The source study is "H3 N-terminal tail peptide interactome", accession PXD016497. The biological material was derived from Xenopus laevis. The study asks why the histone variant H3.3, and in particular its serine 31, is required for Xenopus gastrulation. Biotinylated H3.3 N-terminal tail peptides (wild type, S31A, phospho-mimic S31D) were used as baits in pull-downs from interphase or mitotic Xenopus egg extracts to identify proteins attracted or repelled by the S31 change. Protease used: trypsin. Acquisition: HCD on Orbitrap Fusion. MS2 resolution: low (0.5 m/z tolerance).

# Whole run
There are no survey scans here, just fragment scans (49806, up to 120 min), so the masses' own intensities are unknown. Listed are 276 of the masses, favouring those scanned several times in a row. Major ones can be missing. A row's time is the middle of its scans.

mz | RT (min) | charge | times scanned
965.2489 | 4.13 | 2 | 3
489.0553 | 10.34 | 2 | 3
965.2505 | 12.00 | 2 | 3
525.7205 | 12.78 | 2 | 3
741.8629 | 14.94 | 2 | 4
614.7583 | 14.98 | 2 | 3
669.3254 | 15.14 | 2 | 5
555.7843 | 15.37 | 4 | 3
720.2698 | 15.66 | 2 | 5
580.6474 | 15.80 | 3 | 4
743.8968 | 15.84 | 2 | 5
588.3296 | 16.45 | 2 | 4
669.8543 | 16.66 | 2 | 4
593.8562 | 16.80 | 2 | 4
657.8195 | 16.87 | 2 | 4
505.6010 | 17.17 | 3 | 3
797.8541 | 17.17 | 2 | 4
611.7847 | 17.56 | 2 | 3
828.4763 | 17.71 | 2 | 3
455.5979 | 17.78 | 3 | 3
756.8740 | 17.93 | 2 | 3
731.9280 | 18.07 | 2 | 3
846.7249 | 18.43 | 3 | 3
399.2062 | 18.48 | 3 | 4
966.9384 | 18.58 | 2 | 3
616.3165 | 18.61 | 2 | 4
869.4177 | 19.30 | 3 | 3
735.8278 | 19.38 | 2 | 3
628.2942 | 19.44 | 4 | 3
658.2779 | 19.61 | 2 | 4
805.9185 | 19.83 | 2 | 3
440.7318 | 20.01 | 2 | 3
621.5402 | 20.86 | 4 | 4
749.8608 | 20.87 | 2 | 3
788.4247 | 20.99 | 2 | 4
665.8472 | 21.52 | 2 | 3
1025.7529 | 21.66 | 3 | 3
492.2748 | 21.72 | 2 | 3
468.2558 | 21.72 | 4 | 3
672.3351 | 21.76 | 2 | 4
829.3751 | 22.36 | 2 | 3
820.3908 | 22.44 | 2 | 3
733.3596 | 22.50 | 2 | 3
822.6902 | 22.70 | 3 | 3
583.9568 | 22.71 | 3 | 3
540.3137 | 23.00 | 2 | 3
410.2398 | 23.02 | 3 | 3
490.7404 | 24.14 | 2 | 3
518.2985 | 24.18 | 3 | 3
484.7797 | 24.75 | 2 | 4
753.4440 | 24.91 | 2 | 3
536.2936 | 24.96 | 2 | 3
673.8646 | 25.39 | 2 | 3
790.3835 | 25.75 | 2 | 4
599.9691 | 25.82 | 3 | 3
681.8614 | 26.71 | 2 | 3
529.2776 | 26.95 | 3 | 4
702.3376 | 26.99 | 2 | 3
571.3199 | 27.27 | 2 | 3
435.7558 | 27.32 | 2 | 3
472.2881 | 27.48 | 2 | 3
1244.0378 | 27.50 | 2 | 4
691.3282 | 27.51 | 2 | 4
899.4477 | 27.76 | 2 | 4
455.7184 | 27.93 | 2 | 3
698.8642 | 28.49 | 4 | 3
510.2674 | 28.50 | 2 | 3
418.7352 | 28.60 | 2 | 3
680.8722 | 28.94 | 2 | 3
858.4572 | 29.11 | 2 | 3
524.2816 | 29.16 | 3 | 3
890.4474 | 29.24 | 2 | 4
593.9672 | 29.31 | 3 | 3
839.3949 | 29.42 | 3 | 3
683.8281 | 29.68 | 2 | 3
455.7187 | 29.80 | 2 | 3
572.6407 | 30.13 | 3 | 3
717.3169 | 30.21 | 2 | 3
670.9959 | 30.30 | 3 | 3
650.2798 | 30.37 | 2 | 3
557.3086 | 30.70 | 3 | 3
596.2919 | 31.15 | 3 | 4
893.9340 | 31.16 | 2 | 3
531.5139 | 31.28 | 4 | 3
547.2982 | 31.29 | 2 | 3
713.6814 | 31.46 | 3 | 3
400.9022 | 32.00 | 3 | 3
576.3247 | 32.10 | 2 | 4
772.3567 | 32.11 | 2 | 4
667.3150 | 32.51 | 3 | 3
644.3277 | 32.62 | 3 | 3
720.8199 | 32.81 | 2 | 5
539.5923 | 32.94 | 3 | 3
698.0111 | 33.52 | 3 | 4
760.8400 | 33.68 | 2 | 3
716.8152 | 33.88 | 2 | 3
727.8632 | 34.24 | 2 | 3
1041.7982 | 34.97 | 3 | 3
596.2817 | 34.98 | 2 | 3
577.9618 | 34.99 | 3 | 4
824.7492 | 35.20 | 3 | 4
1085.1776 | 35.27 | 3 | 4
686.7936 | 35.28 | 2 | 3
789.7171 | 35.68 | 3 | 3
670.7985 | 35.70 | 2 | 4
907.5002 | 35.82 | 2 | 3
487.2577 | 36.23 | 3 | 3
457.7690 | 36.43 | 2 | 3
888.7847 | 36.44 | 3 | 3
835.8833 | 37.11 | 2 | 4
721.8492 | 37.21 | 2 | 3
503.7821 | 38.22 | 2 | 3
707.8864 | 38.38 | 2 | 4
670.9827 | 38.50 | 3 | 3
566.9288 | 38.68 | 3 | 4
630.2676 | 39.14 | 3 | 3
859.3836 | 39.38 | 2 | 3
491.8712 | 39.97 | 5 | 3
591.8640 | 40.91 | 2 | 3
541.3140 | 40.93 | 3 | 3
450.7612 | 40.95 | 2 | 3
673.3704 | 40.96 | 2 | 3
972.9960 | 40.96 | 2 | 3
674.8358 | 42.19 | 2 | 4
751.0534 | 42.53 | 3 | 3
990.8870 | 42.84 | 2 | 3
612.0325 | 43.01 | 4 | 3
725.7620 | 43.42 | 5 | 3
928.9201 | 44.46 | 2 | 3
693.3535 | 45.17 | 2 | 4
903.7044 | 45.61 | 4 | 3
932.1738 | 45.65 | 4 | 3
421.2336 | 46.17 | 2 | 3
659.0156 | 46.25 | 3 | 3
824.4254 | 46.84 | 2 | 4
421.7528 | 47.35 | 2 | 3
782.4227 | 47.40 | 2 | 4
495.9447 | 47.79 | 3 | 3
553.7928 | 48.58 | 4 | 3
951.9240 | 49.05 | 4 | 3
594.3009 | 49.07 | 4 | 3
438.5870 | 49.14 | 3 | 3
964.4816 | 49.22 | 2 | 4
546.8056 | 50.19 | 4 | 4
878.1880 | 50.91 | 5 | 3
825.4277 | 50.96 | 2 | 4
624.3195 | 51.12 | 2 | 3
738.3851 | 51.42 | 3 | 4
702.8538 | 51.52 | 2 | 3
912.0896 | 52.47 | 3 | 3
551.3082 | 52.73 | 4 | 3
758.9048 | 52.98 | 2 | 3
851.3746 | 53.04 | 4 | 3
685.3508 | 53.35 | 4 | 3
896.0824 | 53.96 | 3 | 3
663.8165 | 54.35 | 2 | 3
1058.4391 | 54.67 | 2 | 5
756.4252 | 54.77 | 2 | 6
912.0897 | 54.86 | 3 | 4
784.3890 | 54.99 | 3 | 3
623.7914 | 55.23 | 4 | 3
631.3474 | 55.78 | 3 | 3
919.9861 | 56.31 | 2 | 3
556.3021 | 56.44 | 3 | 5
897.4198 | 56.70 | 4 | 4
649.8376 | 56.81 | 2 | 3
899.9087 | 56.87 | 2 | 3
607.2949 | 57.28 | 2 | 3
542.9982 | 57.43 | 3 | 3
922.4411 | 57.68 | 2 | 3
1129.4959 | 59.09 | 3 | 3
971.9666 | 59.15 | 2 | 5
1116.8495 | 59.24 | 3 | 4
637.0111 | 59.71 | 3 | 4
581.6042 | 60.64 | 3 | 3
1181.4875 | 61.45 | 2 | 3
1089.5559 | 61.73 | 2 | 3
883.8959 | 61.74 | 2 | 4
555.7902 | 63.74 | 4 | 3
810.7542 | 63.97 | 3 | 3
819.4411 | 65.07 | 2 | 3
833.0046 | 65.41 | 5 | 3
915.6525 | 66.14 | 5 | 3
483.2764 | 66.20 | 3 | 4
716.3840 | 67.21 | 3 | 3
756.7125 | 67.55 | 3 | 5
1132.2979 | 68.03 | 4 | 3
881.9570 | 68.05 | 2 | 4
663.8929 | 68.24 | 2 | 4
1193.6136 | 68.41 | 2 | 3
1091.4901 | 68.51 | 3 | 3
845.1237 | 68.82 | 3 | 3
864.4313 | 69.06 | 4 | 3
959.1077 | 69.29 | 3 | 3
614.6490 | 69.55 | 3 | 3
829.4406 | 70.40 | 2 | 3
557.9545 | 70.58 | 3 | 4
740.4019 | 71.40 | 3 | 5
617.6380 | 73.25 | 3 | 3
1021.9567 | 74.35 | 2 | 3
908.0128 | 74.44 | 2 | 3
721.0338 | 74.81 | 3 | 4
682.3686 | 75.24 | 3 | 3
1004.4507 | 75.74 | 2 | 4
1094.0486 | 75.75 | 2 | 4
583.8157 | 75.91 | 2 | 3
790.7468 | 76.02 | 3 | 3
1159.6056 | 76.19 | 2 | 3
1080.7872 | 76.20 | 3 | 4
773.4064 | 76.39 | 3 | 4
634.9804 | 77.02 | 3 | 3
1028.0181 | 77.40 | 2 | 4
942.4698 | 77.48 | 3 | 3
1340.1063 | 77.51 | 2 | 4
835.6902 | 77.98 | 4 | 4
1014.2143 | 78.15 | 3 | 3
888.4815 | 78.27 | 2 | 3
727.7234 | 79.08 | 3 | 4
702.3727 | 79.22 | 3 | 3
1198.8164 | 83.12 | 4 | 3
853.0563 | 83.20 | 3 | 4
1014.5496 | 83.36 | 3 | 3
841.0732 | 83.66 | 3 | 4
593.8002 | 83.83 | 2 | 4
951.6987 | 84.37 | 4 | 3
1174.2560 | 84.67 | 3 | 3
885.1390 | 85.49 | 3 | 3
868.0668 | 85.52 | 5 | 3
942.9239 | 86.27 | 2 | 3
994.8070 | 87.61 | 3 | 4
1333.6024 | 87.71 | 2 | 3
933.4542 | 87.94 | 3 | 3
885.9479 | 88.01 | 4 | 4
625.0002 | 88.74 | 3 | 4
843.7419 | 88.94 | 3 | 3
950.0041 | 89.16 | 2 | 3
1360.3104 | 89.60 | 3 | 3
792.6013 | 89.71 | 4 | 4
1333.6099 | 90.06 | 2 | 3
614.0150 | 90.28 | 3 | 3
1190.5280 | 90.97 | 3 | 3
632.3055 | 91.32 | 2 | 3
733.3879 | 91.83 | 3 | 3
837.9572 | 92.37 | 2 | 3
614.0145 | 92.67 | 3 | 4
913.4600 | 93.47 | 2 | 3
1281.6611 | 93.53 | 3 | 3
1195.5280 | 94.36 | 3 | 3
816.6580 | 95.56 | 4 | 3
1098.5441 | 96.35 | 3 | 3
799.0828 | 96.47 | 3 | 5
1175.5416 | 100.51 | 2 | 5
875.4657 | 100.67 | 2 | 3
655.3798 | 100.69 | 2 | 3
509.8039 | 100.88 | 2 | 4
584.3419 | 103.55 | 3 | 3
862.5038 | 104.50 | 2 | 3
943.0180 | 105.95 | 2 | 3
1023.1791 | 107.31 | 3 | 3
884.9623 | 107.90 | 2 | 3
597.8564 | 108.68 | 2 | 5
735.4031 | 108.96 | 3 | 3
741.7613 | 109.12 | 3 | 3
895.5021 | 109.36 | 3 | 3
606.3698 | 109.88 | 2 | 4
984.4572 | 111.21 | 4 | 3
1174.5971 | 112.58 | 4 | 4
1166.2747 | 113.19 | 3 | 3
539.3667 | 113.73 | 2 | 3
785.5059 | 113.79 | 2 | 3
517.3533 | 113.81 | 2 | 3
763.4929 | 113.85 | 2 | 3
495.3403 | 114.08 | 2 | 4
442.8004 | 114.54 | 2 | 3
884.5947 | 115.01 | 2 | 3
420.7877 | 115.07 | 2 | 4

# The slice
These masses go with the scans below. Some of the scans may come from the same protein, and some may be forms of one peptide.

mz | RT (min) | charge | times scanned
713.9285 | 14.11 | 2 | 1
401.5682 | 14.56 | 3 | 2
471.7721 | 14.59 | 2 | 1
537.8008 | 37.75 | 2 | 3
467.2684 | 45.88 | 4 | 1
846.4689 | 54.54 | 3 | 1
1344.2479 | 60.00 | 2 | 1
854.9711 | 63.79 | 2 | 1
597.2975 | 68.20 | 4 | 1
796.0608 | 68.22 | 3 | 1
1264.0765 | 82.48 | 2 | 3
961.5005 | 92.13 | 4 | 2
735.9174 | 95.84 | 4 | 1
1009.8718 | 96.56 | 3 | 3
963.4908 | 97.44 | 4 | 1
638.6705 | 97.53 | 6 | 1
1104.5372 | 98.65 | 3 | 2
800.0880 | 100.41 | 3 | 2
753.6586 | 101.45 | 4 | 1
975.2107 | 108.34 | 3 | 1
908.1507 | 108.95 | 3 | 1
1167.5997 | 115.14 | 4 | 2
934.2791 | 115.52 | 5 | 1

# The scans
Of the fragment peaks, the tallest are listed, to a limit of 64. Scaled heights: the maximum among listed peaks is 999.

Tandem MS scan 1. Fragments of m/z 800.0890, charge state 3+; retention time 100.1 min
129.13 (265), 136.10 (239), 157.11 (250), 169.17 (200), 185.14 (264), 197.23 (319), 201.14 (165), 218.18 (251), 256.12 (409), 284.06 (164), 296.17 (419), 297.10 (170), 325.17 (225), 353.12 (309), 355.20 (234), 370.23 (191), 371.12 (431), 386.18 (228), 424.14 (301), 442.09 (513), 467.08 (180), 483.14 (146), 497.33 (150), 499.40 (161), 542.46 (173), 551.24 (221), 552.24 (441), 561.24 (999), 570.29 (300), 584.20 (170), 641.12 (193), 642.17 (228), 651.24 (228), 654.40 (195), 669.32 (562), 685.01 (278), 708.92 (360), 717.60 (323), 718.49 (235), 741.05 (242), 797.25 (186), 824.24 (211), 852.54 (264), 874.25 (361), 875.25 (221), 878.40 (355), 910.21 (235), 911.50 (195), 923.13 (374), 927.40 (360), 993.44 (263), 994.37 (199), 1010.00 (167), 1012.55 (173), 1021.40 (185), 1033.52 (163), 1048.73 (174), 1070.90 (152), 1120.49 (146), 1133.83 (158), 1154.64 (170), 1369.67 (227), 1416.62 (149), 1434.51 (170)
Assigned peaks: 561.24 [y5], 669.32 [b8 or y13++], 442.09 [b5], 552.24 [b7-H2O], 256.12 [b3], 708.92 [y14-H2O++], 878.40 [y8-H2O], 717.60 [y14++], 570.29 [b7], 185.14 [b2], 993.44 [y9], 218.18 [y2], 157.11 [a2], 355.20 [b4], 651.24 [b8-H2O], 994.37 [y9 isotope], 641.12 [y12++], 1434.51 [y14], 201.14 [y2-NH3], 497.33 [y9++], 1416.62 [y14-H2O]
First choice: AIAVSAGVPVVPGTDAPISC(diox)LTEAK
Match confidence: 0.35
Also possible: something unlisted (prob. 0.65)
Protein: a variant or close relative of Pyruvate carboxylase (LOC108715122, A0A1L8GCZ4), if the peptide is right

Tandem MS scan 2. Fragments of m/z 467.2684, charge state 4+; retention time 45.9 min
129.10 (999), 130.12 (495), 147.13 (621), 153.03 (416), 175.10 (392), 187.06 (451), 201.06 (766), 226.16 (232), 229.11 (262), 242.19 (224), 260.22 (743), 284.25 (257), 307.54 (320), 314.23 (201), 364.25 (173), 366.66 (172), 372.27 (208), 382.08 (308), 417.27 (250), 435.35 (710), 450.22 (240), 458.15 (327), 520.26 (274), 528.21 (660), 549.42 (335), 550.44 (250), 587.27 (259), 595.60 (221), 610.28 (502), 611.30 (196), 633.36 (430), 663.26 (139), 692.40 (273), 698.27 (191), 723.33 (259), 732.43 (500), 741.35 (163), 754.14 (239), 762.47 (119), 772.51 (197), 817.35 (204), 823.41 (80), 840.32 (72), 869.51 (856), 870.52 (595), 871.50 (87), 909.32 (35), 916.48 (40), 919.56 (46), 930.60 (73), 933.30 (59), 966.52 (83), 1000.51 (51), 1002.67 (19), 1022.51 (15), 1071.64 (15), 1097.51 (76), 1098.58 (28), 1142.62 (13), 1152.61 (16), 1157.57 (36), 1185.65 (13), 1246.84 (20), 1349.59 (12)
Assigned peaks: 129.10 [y1-H2O], 869.51 [y8], 201.06 [b4++], 260.22 [y2], 435.35 [y8++], 528.21 [b5], 147.13 [y1], 870.52 [y8 isotope], 187.06 [a2], 549.42 [y10++], 587.27 [y5], 242.19 [y2-H2O], 372.27 [a4], 817.35 [y16-H2O++], 772.51 [y7], 698.27 [b7], 366.66 [y10+++], 741.35 [a8], 762.47 [y15++], 1097.51 [y10], 1000.51 [y9], 1098.58 [y10 isotope]
First choice: DVKGQIGAPMPGKVIDIK
Match confidence: 0.99
Protein: a variant or close relative of Pyruvate carboxylase (LOC108715122, A0A1L8GCZ4)

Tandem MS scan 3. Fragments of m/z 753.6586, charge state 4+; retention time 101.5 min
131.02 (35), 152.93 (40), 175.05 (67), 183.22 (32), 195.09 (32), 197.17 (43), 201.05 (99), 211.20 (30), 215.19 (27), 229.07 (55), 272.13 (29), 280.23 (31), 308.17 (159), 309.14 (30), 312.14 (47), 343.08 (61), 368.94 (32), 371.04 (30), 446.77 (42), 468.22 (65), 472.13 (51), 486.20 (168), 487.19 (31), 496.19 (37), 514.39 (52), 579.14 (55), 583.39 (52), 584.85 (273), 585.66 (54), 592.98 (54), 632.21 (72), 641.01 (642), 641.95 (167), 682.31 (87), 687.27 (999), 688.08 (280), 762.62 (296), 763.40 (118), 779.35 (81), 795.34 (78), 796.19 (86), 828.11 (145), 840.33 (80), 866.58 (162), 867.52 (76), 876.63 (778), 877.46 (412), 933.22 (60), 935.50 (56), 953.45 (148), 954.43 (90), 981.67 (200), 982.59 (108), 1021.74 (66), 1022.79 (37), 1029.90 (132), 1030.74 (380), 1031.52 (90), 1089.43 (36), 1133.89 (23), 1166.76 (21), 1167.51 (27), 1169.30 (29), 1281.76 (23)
Assigned peaks: 687.27 [y18+++], 876.63 [y15++], 641.01 [y11++], 762.62 [y13++], 584.85 [y15+++], 981.67 [y17++], 866.58 [b17++], 953.45 [b10], 828.11 [y14++], 1029.90 [y18++], 201.05 [y3++], 954.43 [b10 isotope], 840.33 [b9], 175.05 [y1], 343.08 [b4], 933.22 [y16++], 935.50 [b10-H2O], 514.39 [y4], 131.02 [a2], 1166.76 [y10-NH3]
First choice: ASPSSVDPVIPPIPMNEPPPGFRDILLR
Match confidence: 0.90
Protein: a variant or close relative of Pyruvate carboxylase (LOC108715122, A0A1L8GCZ4)

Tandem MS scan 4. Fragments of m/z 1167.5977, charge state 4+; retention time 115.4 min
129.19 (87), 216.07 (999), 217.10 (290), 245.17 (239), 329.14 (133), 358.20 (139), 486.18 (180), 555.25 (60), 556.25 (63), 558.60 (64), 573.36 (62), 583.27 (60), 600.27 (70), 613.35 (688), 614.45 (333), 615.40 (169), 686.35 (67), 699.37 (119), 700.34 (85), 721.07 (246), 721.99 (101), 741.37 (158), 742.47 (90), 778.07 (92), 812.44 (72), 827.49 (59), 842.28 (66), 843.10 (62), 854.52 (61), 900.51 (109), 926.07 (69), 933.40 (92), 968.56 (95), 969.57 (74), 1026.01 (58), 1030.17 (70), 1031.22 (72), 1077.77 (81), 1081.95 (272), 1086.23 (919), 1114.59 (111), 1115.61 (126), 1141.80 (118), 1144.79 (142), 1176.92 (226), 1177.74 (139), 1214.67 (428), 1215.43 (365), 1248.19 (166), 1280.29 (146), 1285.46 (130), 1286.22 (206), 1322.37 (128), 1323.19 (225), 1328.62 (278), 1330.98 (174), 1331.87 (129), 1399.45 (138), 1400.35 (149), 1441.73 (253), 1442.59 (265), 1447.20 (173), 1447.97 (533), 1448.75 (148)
Assigned peaks: 216.07 [b2], 613.35 [y5], 1214.67 [y31+++], 614.45 [y5 isotope], 721.07 [y12++], 1176.92 [y30+++], 1330.98 [y23++], 741.37 [y6], 1144.79 [y19++], 1399.45 [y24++], 329.14 [b3], 1285.46 [y33+++], 1115.61 [y9], 968.56 [y8], 778.07 [y13++], 933.40 [y24+++], 742.47 [y6 isotope], 969.57 [y8 isotope], 1030.17 [y17++], 686.35 [b6], 842.28 [y14++], 558.60 [y9++], 556.25 [b5-NH3], 573.36 [b5], 854.52 [y7], 555.25 [b5-H2O]
First choice: TNIPFLQNVLNNNQFLHGTVDTQFIDENPDLFNLKPVQNR
Match confidence: 0.99
Protein: a variant or close relative of Pyruvate carboxylase (LOC108715122, A0A1L8GCZ4)

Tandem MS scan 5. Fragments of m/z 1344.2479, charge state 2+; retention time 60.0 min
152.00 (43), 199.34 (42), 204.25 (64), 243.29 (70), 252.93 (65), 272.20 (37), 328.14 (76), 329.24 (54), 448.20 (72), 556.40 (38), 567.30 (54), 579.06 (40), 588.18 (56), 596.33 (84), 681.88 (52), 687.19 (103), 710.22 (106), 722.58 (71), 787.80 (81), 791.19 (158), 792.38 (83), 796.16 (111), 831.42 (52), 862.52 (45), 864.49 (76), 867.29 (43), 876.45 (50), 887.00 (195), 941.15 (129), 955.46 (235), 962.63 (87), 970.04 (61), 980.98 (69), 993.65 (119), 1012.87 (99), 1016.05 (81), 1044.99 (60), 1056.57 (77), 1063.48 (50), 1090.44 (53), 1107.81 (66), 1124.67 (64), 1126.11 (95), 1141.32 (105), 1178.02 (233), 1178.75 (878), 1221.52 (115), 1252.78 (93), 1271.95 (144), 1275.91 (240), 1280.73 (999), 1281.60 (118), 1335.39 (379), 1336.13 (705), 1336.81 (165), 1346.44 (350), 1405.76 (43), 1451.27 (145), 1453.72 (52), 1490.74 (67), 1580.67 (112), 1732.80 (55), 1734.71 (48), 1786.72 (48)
Assigned peaks: 1336.13 [parent-NH3++], 1335.39 [parent-H2O++], 955.46 [y8], 1178.02 [b21++], 791.19 [y13++], 1221.52 [b22++], 1580.67 [y13], 328.14 [b3], 448.20 [y4], 1107.81 [b11], 1732.80 [b16], 567.30 [y5-H2O], 1090.44 [b11-NH3], 862.52 [b9-NH3], 199.34 [b2]
First choice: VVEIAPAAQLDLQLRDRLTHDSVK
Match confidence: 0.90
Protein: a variant or close relative of Pyruvate carboxylase (LOC108715122, A0A1L8GCZ4)

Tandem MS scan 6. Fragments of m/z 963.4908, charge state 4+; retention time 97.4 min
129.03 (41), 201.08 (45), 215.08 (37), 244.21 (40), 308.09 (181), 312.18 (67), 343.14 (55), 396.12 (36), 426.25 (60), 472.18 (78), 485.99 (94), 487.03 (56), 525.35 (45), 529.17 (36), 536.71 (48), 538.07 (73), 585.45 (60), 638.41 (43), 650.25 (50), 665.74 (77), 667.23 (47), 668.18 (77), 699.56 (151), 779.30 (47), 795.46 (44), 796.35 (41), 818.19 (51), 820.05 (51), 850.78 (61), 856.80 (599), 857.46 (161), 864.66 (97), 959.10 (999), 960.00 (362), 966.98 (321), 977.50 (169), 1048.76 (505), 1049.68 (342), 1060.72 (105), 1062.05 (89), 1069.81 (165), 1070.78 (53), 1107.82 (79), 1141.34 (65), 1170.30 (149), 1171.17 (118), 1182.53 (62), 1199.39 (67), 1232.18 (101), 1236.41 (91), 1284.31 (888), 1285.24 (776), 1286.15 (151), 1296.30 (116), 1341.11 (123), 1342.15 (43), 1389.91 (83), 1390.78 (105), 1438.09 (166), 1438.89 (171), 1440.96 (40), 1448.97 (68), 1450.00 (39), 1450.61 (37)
Assigned peaks: 1284.31 [y23++], 856.80 [y23+++], 1048.76 [y19++], 977.50 [b10], 1438.09 [y26++], 699.56 [y19+++], 1170.30 [y21++ or y32+++], 1341.11 [y24++], 1062.05 [y29+++], 668.18 [b7], 1141.34 [y31+++], 343.14 [b4], 650.25 [b7-H2O], 201.08 [y2-NH3], 129.03 [y1-H2O], 529.17 [b6]
First choice: ASPSSVDPVIPPIPMNEPPPGFRDILLREGPEGFAK, carrying an aluminium ion in place of three protons (+23.958 Da) at an undetermined site
Match confidence: 0.40
Also possible: something unlisted (prob. 0.60)
Protein: a variant or close relative of Pyruvate carboxylase (LOC108715122, A0A1L8GCZ4), if the peptide is right

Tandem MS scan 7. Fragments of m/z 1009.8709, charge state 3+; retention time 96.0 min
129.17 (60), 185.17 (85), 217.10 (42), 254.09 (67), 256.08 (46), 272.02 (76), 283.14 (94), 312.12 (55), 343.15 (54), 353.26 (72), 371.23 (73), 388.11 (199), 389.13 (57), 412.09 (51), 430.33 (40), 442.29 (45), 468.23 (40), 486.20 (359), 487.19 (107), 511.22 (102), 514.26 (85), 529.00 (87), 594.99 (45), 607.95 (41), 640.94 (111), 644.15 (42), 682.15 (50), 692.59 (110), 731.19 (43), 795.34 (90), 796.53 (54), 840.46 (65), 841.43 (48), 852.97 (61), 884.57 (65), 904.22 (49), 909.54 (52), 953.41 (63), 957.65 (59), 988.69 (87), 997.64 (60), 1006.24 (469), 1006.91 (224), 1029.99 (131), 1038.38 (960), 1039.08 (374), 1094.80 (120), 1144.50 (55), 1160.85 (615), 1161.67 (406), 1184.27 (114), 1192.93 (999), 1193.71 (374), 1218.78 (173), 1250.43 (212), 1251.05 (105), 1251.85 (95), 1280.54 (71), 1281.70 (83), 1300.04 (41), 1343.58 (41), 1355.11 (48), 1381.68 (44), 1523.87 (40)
Compared with scan 3, the neutral mass is about 15.99 Da heavier. Shared peaks include scan 3's b4, b9, b10, y4 and y11++. Moved by the same mass, divided by the ion's charge: that scan's y15++ to 884.57, y18++ to 1038.38, y18+++ to 692.59.
Assigned peaks: 1192.93 [y21++], 1038.38 [y18++], 1250.43 [y22++], 1094.80 [y19++], 640.94 [y11++], 692.59 [y18+++], 511.22 [b6-H2O], 514.26 [y4], 884.57 [y15++], 840.46 [b9], 953.41 [b10], 343.15 [b4], 412.09 [b5-H2O], 256.08 [b3], 644.15 [b7], 1300.04 [y23++], 430.33 [b5], 1523.87 [y13]
First choice: ASPSSVDPVIPPIPM(ox)NEPPPGFRDILLR
Match confidence: 0.90
Protein: a variant or close relative of Pyruvate carboxylase (LOC108715122, A0A1L8GCZ4)

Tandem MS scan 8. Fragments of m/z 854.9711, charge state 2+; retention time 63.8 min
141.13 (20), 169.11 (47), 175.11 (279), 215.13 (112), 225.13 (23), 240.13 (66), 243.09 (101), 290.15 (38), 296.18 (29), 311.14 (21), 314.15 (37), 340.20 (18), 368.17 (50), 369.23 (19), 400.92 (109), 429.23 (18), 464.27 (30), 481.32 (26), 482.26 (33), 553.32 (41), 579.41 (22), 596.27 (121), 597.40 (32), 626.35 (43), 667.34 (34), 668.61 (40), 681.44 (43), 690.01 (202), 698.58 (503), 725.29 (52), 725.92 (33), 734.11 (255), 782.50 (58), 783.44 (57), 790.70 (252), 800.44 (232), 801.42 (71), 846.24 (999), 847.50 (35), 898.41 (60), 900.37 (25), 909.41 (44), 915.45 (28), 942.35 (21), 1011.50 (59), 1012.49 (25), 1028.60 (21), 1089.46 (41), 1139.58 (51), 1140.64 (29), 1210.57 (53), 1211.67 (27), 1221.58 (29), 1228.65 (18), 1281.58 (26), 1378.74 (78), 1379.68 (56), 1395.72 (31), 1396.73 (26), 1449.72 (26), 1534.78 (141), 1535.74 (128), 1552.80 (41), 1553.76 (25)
Assigned peaks: 846.24 [parent-H2O++], 698.58 [y12++], 175.11 [y1], 734.11 [y13++], 790.70 [y14++], 800.44 [y6], 1534.78 [b14], 1535.74 [b14 isotope], 215.13 [a2], 243.09 [b2], 1378.74 [y12-NH3], 801.42 [y6 isotope], 898.41 [y7-NH3], 1011.50 [y8-NH3], 782.50 [y6-H2O], 1379.68 [y12-NH3 isotope], 1210.57 [y10-NH3], 1139.58 [y9-NH3], 909.41 [b9], 681.44 [b7], 553.32 [b6], 290.15 [y2], 314.15 [b3], 482.26 [b5], 1395.72 [y12], 464.27 [b5-H2O], 296.18 [b3-H2O], 1140.64 [y9-NH3 isotope], 915.45 [y7], 1211.67 [y10-NH3 isotope], 1281.58 [y11-NH3], 1449.72 [y13-NH3], 1396.73 [y12 isotope], 1012.49 [y8-NH3 isotope], 225.13 [b2-H2O], 1028.60 [y8], 429.23 [y3-NH3]
First choice: EIAPAAQLDLQLRDR
Match confidence: 0.99
Protein: a variant or close relative of Pyruvate carboxylase (LOC108715122, A0A1L8GCZ4)

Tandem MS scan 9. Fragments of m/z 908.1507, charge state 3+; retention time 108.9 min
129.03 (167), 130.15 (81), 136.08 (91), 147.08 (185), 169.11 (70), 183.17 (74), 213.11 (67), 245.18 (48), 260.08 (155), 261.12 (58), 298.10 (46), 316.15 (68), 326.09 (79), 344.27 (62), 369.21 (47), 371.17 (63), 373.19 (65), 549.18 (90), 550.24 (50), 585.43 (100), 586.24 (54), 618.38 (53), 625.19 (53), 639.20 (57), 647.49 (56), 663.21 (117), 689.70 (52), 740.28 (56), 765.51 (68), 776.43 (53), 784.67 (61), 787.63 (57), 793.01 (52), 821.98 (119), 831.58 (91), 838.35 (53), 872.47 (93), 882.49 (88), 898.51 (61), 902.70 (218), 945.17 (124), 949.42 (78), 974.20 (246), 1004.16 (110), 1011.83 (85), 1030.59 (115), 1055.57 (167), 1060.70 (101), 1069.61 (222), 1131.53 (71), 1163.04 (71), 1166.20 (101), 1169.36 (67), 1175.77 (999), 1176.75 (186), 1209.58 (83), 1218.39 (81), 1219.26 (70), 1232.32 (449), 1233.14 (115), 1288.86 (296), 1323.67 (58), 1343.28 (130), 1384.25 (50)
Assigned peaks: no assignments
First choice: none found

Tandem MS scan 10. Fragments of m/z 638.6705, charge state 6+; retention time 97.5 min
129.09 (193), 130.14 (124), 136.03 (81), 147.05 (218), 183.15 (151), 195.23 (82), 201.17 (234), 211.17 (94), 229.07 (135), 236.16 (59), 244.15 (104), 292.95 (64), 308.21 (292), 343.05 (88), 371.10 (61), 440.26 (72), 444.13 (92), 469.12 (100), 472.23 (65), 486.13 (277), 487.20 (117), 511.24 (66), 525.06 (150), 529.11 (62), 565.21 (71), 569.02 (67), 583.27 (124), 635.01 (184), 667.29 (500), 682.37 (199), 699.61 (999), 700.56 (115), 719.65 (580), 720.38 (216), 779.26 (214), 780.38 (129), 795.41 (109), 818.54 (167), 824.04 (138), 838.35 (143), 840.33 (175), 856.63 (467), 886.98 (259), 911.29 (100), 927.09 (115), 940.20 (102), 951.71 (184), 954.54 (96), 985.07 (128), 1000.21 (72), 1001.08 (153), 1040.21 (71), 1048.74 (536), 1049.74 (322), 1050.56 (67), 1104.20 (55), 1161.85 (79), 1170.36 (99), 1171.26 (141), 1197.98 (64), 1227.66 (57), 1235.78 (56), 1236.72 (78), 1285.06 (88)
Relative to scan 3, the neutral mass is about 815.37 Da heavier. Shared peaks include scan 3's b4 and b9. Moved by the same mass, divided by the ion's charge: that scan's y11++ to 1048.74 (y19++ here), y13++ to 1170.36 (y21++ here), y14++ to 1235.78 (y22++ here), y15+++ to 856.63 (y23+++ here).
Assigned peaks: 699.61 [y19+++], 1048.74 [y19++], 667.29 [y18+++], 856.63 [y23+++], 201.17 [y2-NH3], 147.05 [y1], 129.09 [y1-H2O], 951.71 [y17++], 840.33 [b9], 183.15 [y3++], 1170.36 [y21++], 954.54 [b19-H2O++], 343.05 [b4], 1000.21 [y18++], 511.24 [b6-H2O], 529.11 [b6], 1235.78 [y22++], 1104.20 [y20-H2O++]
First choice: ASPSSVDPVIPPIPMNEPPPGFRDILLREGPEGFAK
Match confidence: 0.90
Protein: a variant or close relative of Pyruvate carboxylase (LOC108715122, A0A1L8GCZ4)

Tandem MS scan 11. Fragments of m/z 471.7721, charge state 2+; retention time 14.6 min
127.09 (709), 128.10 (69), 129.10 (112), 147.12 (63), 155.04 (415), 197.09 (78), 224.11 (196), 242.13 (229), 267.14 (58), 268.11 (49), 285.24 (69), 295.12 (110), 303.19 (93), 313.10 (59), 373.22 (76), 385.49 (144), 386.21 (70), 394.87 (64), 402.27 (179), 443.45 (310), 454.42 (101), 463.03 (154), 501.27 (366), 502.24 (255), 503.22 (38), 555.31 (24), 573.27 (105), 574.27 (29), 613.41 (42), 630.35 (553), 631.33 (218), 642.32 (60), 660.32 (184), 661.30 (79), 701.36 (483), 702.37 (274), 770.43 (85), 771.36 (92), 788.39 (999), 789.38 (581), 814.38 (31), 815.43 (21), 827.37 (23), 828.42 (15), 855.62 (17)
Assigned peaks: 788.39 [y7], 127.09 [a2], 789.38 [y7 isotope], 630.35 [y5], 701.36 [y6], 155.04 [b2], 501.27 [y4], 443.45 [y8++], 702.37 [y6 isotope], 242.13 [b3], 631.33 [y5 isotope], 224.11 [b3-H2O], 402.27 [y3], 463.03 [parent-H2O++], 129.10 [y1-H2O], 295.12 [b4-H2O], 303.19 [y2], 771.36 [y7-NH3], 770.43 [y7-H2O], 394.87 [y7++], 147.12 [y1], 313.10 [b4], 613.41 [y5-NH3]
First choice: GPSAEVVRK
Match confidence: 0.99
Protein: a variant or close relative of Pyruvate carboxylase (LOC108715122, A0A1L8GCZ4)

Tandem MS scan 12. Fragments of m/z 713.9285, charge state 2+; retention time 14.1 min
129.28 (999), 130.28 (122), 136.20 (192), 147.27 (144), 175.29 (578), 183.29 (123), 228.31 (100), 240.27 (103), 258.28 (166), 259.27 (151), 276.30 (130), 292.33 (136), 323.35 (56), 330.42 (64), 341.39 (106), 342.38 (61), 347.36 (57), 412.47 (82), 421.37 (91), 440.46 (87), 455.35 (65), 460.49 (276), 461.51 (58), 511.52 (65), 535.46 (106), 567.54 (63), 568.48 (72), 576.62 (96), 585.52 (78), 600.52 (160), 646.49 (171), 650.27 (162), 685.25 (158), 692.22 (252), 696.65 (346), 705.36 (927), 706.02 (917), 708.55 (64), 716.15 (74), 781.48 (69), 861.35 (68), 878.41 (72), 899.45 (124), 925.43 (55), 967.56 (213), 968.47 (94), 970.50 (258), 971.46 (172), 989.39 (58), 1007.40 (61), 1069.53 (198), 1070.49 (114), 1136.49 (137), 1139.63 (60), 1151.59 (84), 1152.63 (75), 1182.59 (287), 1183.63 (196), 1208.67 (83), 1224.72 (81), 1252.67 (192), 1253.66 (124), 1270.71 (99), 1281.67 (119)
Assigned peaks: 705.36 [parent-H2O++], 175.29 [y1], 460.49 [y4], 967.56 [b9], 1252.67 [b12], 646.49 [y6], 258.28 [y2-H2O], 650.27 [y12++], 600.52 [y11++], 276.30 [y2], 1253.66 [b12 isotope], 341.39 [b3], 228.31 [b2], 576.62 [b11++], 968.47 [b9 isotope], 440.46 [b4], 412.47 [a4], 781.48 [b7], 511.52 [b5], 330.42 [y3-NH3], 461.51 [y4 isotope], 347.36 [y3], 323.35 [b3-H2O]
First choice: KVLVANRGEIATR
Match confidence: 0.99
Protein: Pyruvate carboxylase (LOC108715122, A0A1L8GCZ4)

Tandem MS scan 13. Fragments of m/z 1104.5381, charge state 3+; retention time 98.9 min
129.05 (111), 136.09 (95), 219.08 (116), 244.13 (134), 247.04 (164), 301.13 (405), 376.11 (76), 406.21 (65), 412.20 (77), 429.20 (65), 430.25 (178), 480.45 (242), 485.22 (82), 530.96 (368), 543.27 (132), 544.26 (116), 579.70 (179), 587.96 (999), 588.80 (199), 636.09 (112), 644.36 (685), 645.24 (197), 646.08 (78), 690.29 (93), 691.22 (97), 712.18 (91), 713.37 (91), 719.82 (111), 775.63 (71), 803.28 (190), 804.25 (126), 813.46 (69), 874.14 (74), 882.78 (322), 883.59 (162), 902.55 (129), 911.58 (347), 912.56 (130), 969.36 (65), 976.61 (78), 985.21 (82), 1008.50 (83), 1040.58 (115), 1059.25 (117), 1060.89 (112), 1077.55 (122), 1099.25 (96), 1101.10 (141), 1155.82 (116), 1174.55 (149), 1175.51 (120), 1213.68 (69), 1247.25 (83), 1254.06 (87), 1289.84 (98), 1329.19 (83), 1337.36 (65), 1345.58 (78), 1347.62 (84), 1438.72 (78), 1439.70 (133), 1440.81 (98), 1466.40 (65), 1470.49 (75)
Assigned peaks: 587.96 [y10++], 644.36 [y11++], 301.13 [y3], 530.96 [y9++], 882.78 [y15++], 480.45 [y8++], 803.28 [y7], 430.25 [y4], 247.04 [b2], 1174.55 [y10], 244.13 [y2], 543.27 [y5], 804.25 [y7 isotope], 1175.51 [y10 isotope], 219.08 [a2], 129.05 [y1-H2O], 719.82 [y12++], 1099.25 [y19++], 136.09 [imm Y], 690.29 [y6], 1438.72 [y12], 412.20 [y4-H2O], 376.11 [b3]
First choice: VFEEYKDFGTQFGPVEC(triox)LNTRLFLEGPK
Match confidence: 0.85
Also possible: something unlisted (prob. 0.15)
Protein: a variant or close relative of Pyruvate carboxylase (LOC108715122, A0A1L8GCZ4)

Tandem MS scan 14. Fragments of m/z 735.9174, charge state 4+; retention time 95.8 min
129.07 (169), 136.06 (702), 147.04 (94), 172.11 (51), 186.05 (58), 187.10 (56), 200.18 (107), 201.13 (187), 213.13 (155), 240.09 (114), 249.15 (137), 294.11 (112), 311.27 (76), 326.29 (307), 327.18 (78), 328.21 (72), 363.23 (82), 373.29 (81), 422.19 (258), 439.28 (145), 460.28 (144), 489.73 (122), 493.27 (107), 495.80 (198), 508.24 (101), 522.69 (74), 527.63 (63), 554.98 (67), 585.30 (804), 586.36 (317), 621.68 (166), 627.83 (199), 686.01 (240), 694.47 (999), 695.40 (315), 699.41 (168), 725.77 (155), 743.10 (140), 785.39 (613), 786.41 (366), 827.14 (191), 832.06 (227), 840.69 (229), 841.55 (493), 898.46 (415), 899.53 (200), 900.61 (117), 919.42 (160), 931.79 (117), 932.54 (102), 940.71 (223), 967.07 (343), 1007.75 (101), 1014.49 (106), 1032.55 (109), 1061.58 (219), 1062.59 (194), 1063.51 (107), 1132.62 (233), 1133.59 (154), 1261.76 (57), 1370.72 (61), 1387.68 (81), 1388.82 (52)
Assigned peaks: 694.47 [b13++], 585.30 [y5], 136.06 [imm Y], 785.39 [y7], 898.46 [y8], 786.41 [y7 isotope], 586.36 [y5 isotope], 1132.62 [y10], 832.06 [b16-H2O++], 940.71 [b18++], 1061.58 [y9], 899.53 [y8 isotope], 495.80 [b14+++], 129.07 [y1-H2O or b2++], 919.42 [b8], 1133.59 [y10 isotope], 460.28 [b8++], 743.10 [b14++], 240.09 [b2-NH3], 1032.55 [b9], 1014.49 [b9-H2O], 147.04 [y1], 373.29 [y3], 1387.68 [b13], 311.27 [b3-NH3], 1370.72 [b13-NH3]
First choice: QKADEAYLIGKGLPPVQAYLSIPDIIK
Match confidence: 0.99
Protein: a variant or close relative of Pyruvate carboxylase (LOC108715122, A0A1L8GCZ4)

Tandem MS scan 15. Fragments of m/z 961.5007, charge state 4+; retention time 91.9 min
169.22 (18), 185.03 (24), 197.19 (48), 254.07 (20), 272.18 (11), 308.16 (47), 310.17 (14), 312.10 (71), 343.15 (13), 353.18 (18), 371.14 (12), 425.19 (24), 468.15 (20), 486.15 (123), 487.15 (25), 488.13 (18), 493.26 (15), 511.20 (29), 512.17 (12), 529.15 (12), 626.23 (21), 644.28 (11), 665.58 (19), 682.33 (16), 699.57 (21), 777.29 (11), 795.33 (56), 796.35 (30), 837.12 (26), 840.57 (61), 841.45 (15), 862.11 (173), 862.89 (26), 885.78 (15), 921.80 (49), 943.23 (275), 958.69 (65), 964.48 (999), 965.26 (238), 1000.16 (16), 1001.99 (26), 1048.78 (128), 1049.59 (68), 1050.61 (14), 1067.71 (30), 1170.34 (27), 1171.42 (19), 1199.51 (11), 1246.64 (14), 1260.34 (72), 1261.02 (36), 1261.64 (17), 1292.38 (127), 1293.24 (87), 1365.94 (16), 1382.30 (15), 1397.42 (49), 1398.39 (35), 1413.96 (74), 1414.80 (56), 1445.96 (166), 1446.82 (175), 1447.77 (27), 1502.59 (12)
Relative to scan 10, the neutral mass is about 15.99 Da heavier. Recurring here: scan 10's b9, y19+++ and y21++. Moved by the same mass, divided by the ion's charge: scan 10's y23+++ to 862.11.
Assigned peaks: 964.48 [y26+++], 862.11 [y23+++], 1445.96 [y26++], 1048.78 [y19++ or b21++], 1292.38 [y23++], 840.57 [b9], 1397.42 [y25++], 1261.02 [b13], 1170.34 [y21++], 699.57 [y19+++], 841.45 [b9 isotope]
First choice: ASPSSVDPVIPPIPM(ox)NEPPPGFRDILLREGPEGFAK
Match confidence: 0.90
Protein: a variant or close relative of Pyruvate carboxylase (LOC108715122, A0A1L8GCZ4)

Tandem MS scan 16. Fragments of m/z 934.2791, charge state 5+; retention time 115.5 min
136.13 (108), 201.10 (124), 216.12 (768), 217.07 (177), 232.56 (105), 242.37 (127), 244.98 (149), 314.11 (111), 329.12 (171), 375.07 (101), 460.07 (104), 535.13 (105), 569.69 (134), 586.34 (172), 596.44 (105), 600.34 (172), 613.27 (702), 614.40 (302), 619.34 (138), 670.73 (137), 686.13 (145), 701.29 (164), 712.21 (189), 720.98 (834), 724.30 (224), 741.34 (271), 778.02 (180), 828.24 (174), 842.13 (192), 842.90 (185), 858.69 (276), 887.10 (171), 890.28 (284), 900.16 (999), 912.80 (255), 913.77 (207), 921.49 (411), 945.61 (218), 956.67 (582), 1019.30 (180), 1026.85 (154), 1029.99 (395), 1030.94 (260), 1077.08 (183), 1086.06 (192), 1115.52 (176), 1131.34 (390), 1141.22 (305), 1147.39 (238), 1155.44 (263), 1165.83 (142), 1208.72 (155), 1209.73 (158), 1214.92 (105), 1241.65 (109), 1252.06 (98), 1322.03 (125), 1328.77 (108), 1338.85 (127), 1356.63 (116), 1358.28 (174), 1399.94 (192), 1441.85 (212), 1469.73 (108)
The same neutral mass as scan 4, in a different charge state and at about the same time. The peaks in common include that scan's b2, b3, y5, y6, y9, y12++, y13++ and y17++.
Assigned peaks: 900.16 [y15++], 720.98 [y12++], 216.12 [b2], 613.27 [y5], 956.67 [y16++], 1029.99 [y17++], 614.40 [y5 isotope], 741.34 [y6], 724.30 [y6-NH3], 778.02 [y13++], 1115.52 [y9], 329.12 [b3], 1252.06 [y21++]
First choice: TNIPFLQNVLNNNQFLHGTVDTQFIDENPDLFNLKPVQNR
Match confidence: 0.90
Protein: a variant or close relative of Pyruvate carboxylase (LOC108715122, A0A1L8GCZ4)

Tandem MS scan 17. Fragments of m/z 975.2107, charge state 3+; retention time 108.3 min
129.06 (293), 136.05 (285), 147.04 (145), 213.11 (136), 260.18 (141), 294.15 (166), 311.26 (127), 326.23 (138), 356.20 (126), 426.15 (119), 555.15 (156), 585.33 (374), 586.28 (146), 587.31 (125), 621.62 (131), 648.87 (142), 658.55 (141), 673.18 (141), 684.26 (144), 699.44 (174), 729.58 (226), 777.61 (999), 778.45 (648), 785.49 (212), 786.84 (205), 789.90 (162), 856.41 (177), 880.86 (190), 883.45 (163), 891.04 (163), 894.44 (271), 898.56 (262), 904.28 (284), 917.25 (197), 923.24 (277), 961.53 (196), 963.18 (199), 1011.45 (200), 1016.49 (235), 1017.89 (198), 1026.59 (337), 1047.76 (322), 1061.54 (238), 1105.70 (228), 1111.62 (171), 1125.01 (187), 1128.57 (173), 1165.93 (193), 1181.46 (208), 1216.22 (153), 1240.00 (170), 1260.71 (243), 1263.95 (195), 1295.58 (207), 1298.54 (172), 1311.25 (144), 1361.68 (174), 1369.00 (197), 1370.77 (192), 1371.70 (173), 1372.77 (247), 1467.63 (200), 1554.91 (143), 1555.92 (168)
Relative to scan 14, this peptide measures about 17.03 Da lighter. Shared peaks include scan 14's y1, y5, y7, y8 and y9. Shifted by that mass: that scan's b13 to 1370.77.
Assigned peaks: 777.61 [y14++], 585.33 [y5], 129.06 [y1-H2O], 136.05 [imm Y], 898.56 [y8], 1260.71 [y11], 1061.54 [y9], 785.49 [y7], 1011.45 [y19++], 1467.63 [b14], 1370.77 [b13], 1371.70 [b13 isotope], 294.15 [b3-NH3], 555.15 [b5], 586.28 [y5 isotope], 147.04 [y1], 260.18 [y2], 311.26 [b3], 356.20 [y3-NH3], 426.15 [b4]
First choice: (pyro)-QKADEAYLIGKGLPPVQAYLSIPDIIK
Match confidence: 0.99
Protein: a variant or close relative of Pyruvate carboxylase (LOC108715122, A0A1L8GCZ4)

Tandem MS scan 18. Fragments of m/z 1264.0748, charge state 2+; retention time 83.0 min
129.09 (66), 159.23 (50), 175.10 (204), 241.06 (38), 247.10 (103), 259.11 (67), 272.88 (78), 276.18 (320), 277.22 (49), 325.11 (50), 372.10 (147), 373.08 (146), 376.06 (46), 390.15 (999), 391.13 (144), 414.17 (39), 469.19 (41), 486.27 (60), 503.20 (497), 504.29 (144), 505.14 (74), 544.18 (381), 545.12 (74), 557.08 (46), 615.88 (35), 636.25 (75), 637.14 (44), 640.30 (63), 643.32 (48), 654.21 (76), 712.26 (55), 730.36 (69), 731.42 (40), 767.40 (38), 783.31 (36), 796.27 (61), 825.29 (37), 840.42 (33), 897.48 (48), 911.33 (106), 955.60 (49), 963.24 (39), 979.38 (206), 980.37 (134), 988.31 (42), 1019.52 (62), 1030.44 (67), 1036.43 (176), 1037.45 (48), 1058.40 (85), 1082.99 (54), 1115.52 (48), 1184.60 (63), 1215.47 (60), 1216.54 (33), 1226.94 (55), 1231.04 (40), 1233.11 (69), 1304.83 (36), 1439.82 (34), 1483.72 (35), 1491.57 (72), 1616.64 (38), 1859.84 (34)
Relative to scan 13, this peptide measures about 784.46 Da lighter. Recurring here: scan 13's b2 and b3. Shifted by that mass: scan 13's y10 to 390.15 (y3 here), y12 to 654.21 (y5 here).
Assigned peaks: 390.15 [y3], 503.20 [y4], 276.18 [y2], 979.38 [y8], 175.10 [y1], 1036.43 [y9], 372.10 [y3-H2O], 504.29 [y4 isotope], 391.13 [y3 isotope], 980.37 [y8 isotope], 911.33 [b7], 247.10 [b2], 1058.40 [b8], 654.21 [y5], 636.25 [y5-H2O], 505.14 [b4], 1491.57 [b12], 259.11 [y2-NH3], 1030.44 [a8], 640.30 [a5], 1019.52 [y9-NH3], 796.27 [b6], 486.27 [y4-NH3], 1115.52 [b9], 1037.45 [y9 isotope], 376.06 [b3], 1616.64 [y14], 783.31 [y6], 1859.84 [y16]
First choice: VFEEYKDFGTQFGPVEC(triox)LNTR
Match confidence: 0.90
Protein: a variant or close relative of Pyruvate carboxylase (LOC108715122, A0A1L8GCZ4)

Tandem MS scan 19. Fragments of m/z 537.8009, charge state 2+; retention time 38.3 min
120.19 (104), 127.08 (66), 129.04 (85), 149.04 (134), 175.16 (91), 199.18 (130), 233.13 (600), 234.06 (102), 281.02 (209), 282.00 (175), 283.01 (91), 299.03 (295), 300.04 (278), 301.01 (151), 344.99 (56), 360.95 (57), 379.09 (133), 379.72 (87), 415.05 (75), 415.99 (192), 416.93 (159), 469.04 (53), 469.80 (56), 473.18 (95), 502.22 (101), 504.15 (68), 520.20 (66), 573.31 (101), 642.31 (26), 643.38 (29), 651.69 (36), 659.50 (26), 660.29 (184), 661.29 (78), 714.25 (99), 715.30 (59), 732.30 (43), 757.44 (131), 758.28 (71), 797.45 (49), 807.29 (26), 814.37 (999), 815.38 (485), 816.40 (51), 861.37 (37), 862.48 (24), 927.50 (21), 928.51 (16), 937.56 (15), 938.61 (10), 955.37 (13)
Assigned peaks: 814.37 [y8], 233.13 [a2], 815.38 [y8 isotope], 660.29 [y6], 379.09 [y7++], 757.44 [y7], 573.31 [y5 or b6], 502.22 [y4 or b5], 175.16 [y1], 661.29 [y6 isotope], 758.28 [y7 isotope], 797.45 [y8-NH3], 643.38 [y6-NH3], 642.31 [y6-H2O], 927.50 [y9]
First choice: FIGPSAEVVR
Match confidence: 0.99
Protein: a variant or close relative of Pyruvate carboxylase (LOC108715122, A0A1L8GCZ4)

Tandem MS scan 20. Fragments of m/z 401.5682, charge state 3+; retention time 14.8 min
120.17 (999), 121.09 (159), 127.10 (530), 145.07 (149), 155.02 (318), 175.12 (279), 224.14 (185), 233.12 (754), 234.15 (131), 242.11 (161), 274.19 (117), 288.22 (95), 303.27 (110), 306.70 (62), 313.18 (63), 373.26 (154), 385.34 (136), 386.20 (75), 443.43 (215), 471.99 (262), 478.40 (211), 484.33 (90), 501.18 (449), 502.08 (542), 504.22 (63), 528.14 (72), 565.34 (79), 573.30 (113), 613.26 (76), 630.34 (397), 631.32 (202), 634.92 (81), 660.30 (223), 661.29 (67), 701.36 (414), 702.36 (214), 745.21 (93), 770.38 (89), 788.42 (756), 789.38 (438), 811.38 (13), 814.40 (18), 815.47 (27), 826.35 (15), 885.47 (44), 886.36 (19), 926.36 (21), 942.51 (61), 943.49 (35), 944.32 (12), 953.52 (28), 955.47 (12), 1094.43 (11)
Relative to scan 19, this peptide measures about 128.10 Da heavier. Moved by the same mass, divided by the ion's charge: scan 19's y1 to 303.27 (y2 here), y6 to 788.42 (y7 here), y7 to 885.47 (y8 here), y7++ to 443.43 (y8++ here), y8 to 942.51 (y9 here).
Assigned peaks: 120.17 [imm F], 788.42 [y7], 233.12 [a2], 502.08 [b5], 501.18 [y4], 789.38 [y7 isotope], 701.36 [y6], 630.34 [y5], 471.99 [y9++], 443.43 [y8++], 631.32 [y5 isotope], 573.30 [b6], 303.27 [y2], 484.33 [y4-NH3 or b5-H2O], 770.38 [y7-H2O], 613.26 [y5-NH3], 528.14 [y10++], 306.70 [y5-H2O++], 942.51 [y9], 885.47 [y8], 943.49 [y9 isotope], 886.36 [y8 isotope]
First choice: FIGPSAEVVRK
Match confidence: 0.99
Protein: a variant or close relative of Pyruvate carboxylase (LOC108715122, A0A1L8GCZ4)

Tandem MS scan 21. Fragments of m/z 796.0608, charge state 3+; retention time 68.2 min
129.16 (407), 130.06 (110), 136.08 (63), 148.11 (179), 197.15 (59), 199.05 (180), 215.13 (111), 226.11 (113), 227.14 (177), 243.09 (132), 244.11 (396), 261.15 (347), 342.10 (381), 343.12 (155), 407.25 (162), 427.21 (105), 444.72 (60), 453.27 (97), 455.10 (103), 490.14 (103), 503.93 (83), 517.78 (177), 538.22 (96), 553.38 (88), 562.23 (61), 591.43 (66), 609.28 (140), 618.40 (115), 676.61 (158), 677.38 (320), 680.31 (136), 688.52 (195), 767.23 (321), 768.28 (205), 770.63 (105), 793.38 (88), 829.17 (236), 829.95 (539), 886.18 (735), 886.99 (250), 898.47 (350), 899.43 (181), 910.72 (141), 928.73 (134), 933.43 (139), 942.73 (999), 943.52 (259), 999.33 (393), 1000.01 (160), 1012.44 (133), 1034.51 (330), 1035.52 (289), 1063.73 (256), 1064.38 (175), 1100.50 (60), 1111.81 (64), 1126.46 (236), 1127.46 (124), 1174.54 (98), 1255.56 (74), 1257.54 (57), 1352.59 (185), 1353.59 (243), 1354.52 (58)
Assigned peaks: 129.16 [y1-H2O], 244.11 [y2], 898.47 [y8], 1034.51 [b9], 767.23 [y7], 1126.46 [y10], 768.28 [y7 isotope], 688.52 [b12++], 1352.59 [y12], 899.43 [y8 isotope], 517.78 [b9++], 227.14 [y2-NH3], 407.25 [y3], 676.61 [y12++], 609.28 [y5], 933.43 [b8], 680.31 [y6], 1127.46 [y10 isotope], 226.11 [y2-H2O], 427.21 [b4], 538.22 [y4], 1255.56 [y11], 136.08 [imm Y]
First choice: LKGKYDDITPEDIMSAAMYPK
Match confidence: 0.99
Protein: a variant or close relative of Pyruvate carboxylase (LOC108715122, A0A1L8GCZ4)

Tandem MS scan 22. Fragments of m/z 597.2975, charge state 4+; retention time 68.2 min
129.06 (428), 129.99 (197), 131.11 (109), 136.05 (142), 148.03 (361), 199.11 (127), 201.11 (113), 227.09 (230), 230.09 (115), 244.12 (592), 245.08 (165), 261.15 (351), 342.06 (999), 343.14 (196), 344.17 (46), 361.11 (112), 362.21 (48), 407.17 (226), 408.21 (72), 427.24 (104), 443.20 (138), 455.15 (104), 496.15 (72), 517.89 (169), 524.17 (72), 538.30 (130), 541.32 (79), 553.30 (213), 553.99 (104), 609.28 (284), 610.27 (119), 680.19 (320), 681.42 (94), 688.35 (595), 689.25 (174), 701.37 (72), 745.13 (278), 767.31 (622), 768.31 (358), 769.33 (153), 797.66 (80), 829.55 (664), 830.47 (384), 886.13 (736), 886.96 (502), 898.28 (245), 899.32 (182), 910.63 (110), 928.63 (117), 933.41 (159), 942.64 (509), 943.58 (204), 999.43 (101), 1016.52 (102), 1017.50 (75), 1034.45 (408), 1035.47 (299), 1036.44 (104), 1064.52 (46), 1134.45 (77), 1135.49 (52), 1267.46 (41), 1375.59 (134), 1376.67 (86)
Same neutral mass as scan 21, at another charge and at about the same time. Recurring here: scan 21's b12++, y2, y3, y4, y5, y6, y7 and y8.
Assigned peaks: 767.31 [y7], 688.35 [b12++], 244.12 [y2], 129.06 [y1-H2O], 1034.45 [b9], 768.31 [y7 isotope], 680.19 [y6], 1035.47 [b9 isotope], 609.28 [y5], 745.13 [b13++], 898.28 [y8], 227.09 [y2-NH3], 407.17 [y3], 899.32 [y8 isotope], 517.89 [b9++], 933.41 [b8], 136.05 [imm Y], 1375.59 [b12], 538.30 [y4], 610.27 [y5 isotope], 427.24 [b4], 1016.52 [b9-H2O], 1376.67 [b12 isotope], 408.21 [y3 isotope]
First choice: LKGKYDDITPEDIMSAAMYPK
Match confidence: 0.99
Protein: a variant or close relative of Pyruvate carboxylase (LOC108715122, A0A1L8GCZ4)

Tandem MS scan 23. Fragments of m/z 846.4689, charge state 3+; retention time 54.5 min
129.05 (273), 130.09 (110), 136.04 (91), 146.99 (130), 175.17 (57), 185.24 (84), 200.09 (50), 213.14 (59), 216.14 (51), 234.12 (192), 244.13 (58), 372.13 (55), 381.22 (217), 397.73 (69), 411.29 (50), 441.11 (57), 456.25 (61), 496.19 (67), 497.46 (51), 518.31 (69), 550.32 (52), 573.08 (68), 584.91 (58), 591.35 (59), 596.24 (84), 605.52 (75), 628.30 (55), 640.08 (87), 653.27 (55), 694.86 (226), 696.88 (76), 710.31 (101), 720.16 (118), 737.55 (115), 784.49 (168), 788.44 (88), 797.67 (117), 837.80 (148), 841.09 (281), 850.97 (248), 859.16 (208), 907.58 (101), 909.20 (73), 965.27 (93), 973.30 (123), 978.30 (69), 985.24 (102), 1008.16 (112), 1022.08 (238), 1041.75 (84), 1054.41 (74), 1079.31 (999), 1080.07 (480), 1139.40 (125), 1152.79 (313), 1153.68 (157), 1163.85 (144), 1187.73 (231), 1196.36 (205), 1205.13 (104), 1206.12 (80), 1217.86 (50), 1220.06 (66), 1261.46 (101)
Assigned peaks: 1079.31 [b20++], 1152.79 [b21++], 129.05 [y1-H2O], 694.86 [y19+++], 381.22 [y3], 859.16 [b16++], 1196.36 [b22++], 234.12 [y2], 146.99 [y1], 737.55 [y14++], 985.24 [y18++], 907.58 [b17++ or a8], 185.24 [a2], 1041.75 [y19++], 605.52 [b17+++], 518.31 [y9++], 496.19 [y4], 1220.06 [y22++], 456.25 [b4], 213.14 [b2], 216.14 [y2-H2O], 411.29 [y7++]
First choice: VLKDLPRIEGRPGATLPPMDFSK
Match confidence: 0.99
Protein: a variant or close relative of Pyruvate carboxylase (LOC108715122, A0A1L8GCZ4)

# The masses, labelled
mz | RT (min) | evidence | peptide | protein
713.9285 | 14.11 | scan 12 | KVLVANRGEIATR | Pyruvate carboxylase (A0A1L8GCZ4)
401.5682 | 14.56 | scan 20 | FIGPSAEVVRK | a variant or close relative of Pyruvate carboxylase (A0A1L8GCZ4)
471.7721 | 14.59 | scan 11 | GPSAEVVRK | a variant or close relative of Pyruvate carboxylase (A0A1L8GCZ4)
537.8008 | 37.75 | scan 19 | FIGPSAEVVR | a variant or close relative of Pyruvate carboxylase (A0A1L8GCZ4)
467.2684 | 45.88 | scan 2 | DVKGQIGAPMPGKVIDIK | a variant or close relative of Pyruvate carboxylase (A0A1L8GCZ4)
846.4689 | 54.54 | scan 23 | VLKDLPRIEGRPGATLPPMDFSK | a variant or close relative of Pyruvate carboxylase (A0A1L8GCZ4)
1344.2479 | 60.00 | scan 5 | VVEIAPAAQLDLQLRDRLTHDSVK | a variant or close relative of Pyruvate carboxylase (A0A1L8GCZ4)
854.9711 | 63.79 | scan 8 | EIAPAAQLDLQLRDR | a variant or close relative of Pyruvate carboxylase (A0A1L8GCZ4)
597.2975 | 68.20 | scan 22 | LKGKYDDITPEDIMSAAMYPK | a variant or close relative of Pyruvate carboxylase (A0A1L8GCZ4)
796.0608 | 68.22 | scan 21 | LKGKYDDITPEDIMSAAMYPK | a variant or close relative of Pyruvate carboxylase (A0A1L8GCZ4)
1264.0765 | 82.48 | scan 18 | VFEEYKDFGTQFGPVEC(triox)LNTR | a variant or close relative of Pyruvate carboxylase (A0A1L8GCZ4)
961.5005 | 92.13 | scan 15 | ASPSSVDPVIPPIPM(ox)NEPPPGFRDILLREGPEGFAK | a variant or close relative of Pyruvate carboxylase (A0A1L8GCZ4)
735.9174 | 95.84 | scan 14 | QKADEAYLIGKGLPPVQAYLSIPDIIK | a variant or close relative of Pyruvate carboxylase (A0A1L8GCZ4)
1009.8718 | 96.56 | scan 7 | ASPSSVDPVIPPIPM(ox)NEPPPGFRDILLR | a variant or close relative of Pyruvate carboxylase (A0A1L8GCZ4)
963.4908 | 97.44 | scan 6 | ASPSSVDPVIPPIPMNEPPPGFRDILLREGPEGFAK with an aluminium ion in place of three protons (+23.958 Da); the site is not settled (only a guess) | a variant or close relative of Pyruvate carboxylase (A0A1L8GCZ4), if the peptide is right
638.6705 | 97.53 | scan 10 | ASPSSVDPVIPPIPMNEPPPGFRDILLREGPEGFAK | a variant or close relative of Pyruvate carboxylase (A0A1L8GCZ4)
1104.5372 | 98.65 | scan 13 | VFEEYKDFGTQFGPVEC(triox)LNTRLFLEGPK | a variant or close relative of Pyruvate carboxylase (A0A1L8GCZ4)
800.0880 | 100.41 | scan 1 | AIAVSAGVPVVPGTDAPISC(diox)LTEAK (only a guess) | a variant or close relative of Pyruvate carboxylase (A0A1L8GCZ4), if the peptide is right
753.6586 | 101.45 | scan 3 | ASPSSVDPVIPPIPMNEPPPGFRDILLR | a variant or close relative of Pyruvate carboxylase (A0A1L8GCZ4)
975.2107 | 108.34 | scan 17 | (pyro)-QKADEAYLIGKGLPPVQAYLSIPDIIK | a variant or close relative of Pyruvate carboxylase (A0A1L8GCZ4)
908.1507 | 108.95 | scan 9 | not assigned | -
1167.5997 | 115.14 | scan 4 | TNIPFLQNVLNNNQFLHGTVDTQFIDENPDLFNLKPVQNR | a variant or close relative of Pyruvate carboxylase (A0A1L8GCZ4)
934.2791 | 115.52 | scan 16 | TNIPFLQNVLNNNQFLHGTVDTQFIDENPDLFNLKPVQNR | a variant or close relative of Pyruvate carboxylase (A0A1L8GCZ4)

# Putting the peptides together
- Scans 2, 3, 4, 5, 7, 8, 10, 11, 12, 13, 14, 15, 16, 17, 18, 19, 20, 21, 22 and 23: 15 peptides of Pyruvate carboxylase (LOC108715122, A0A1L8GCZ4) or of its close relatives. Scans 1 and 6 may belong here too.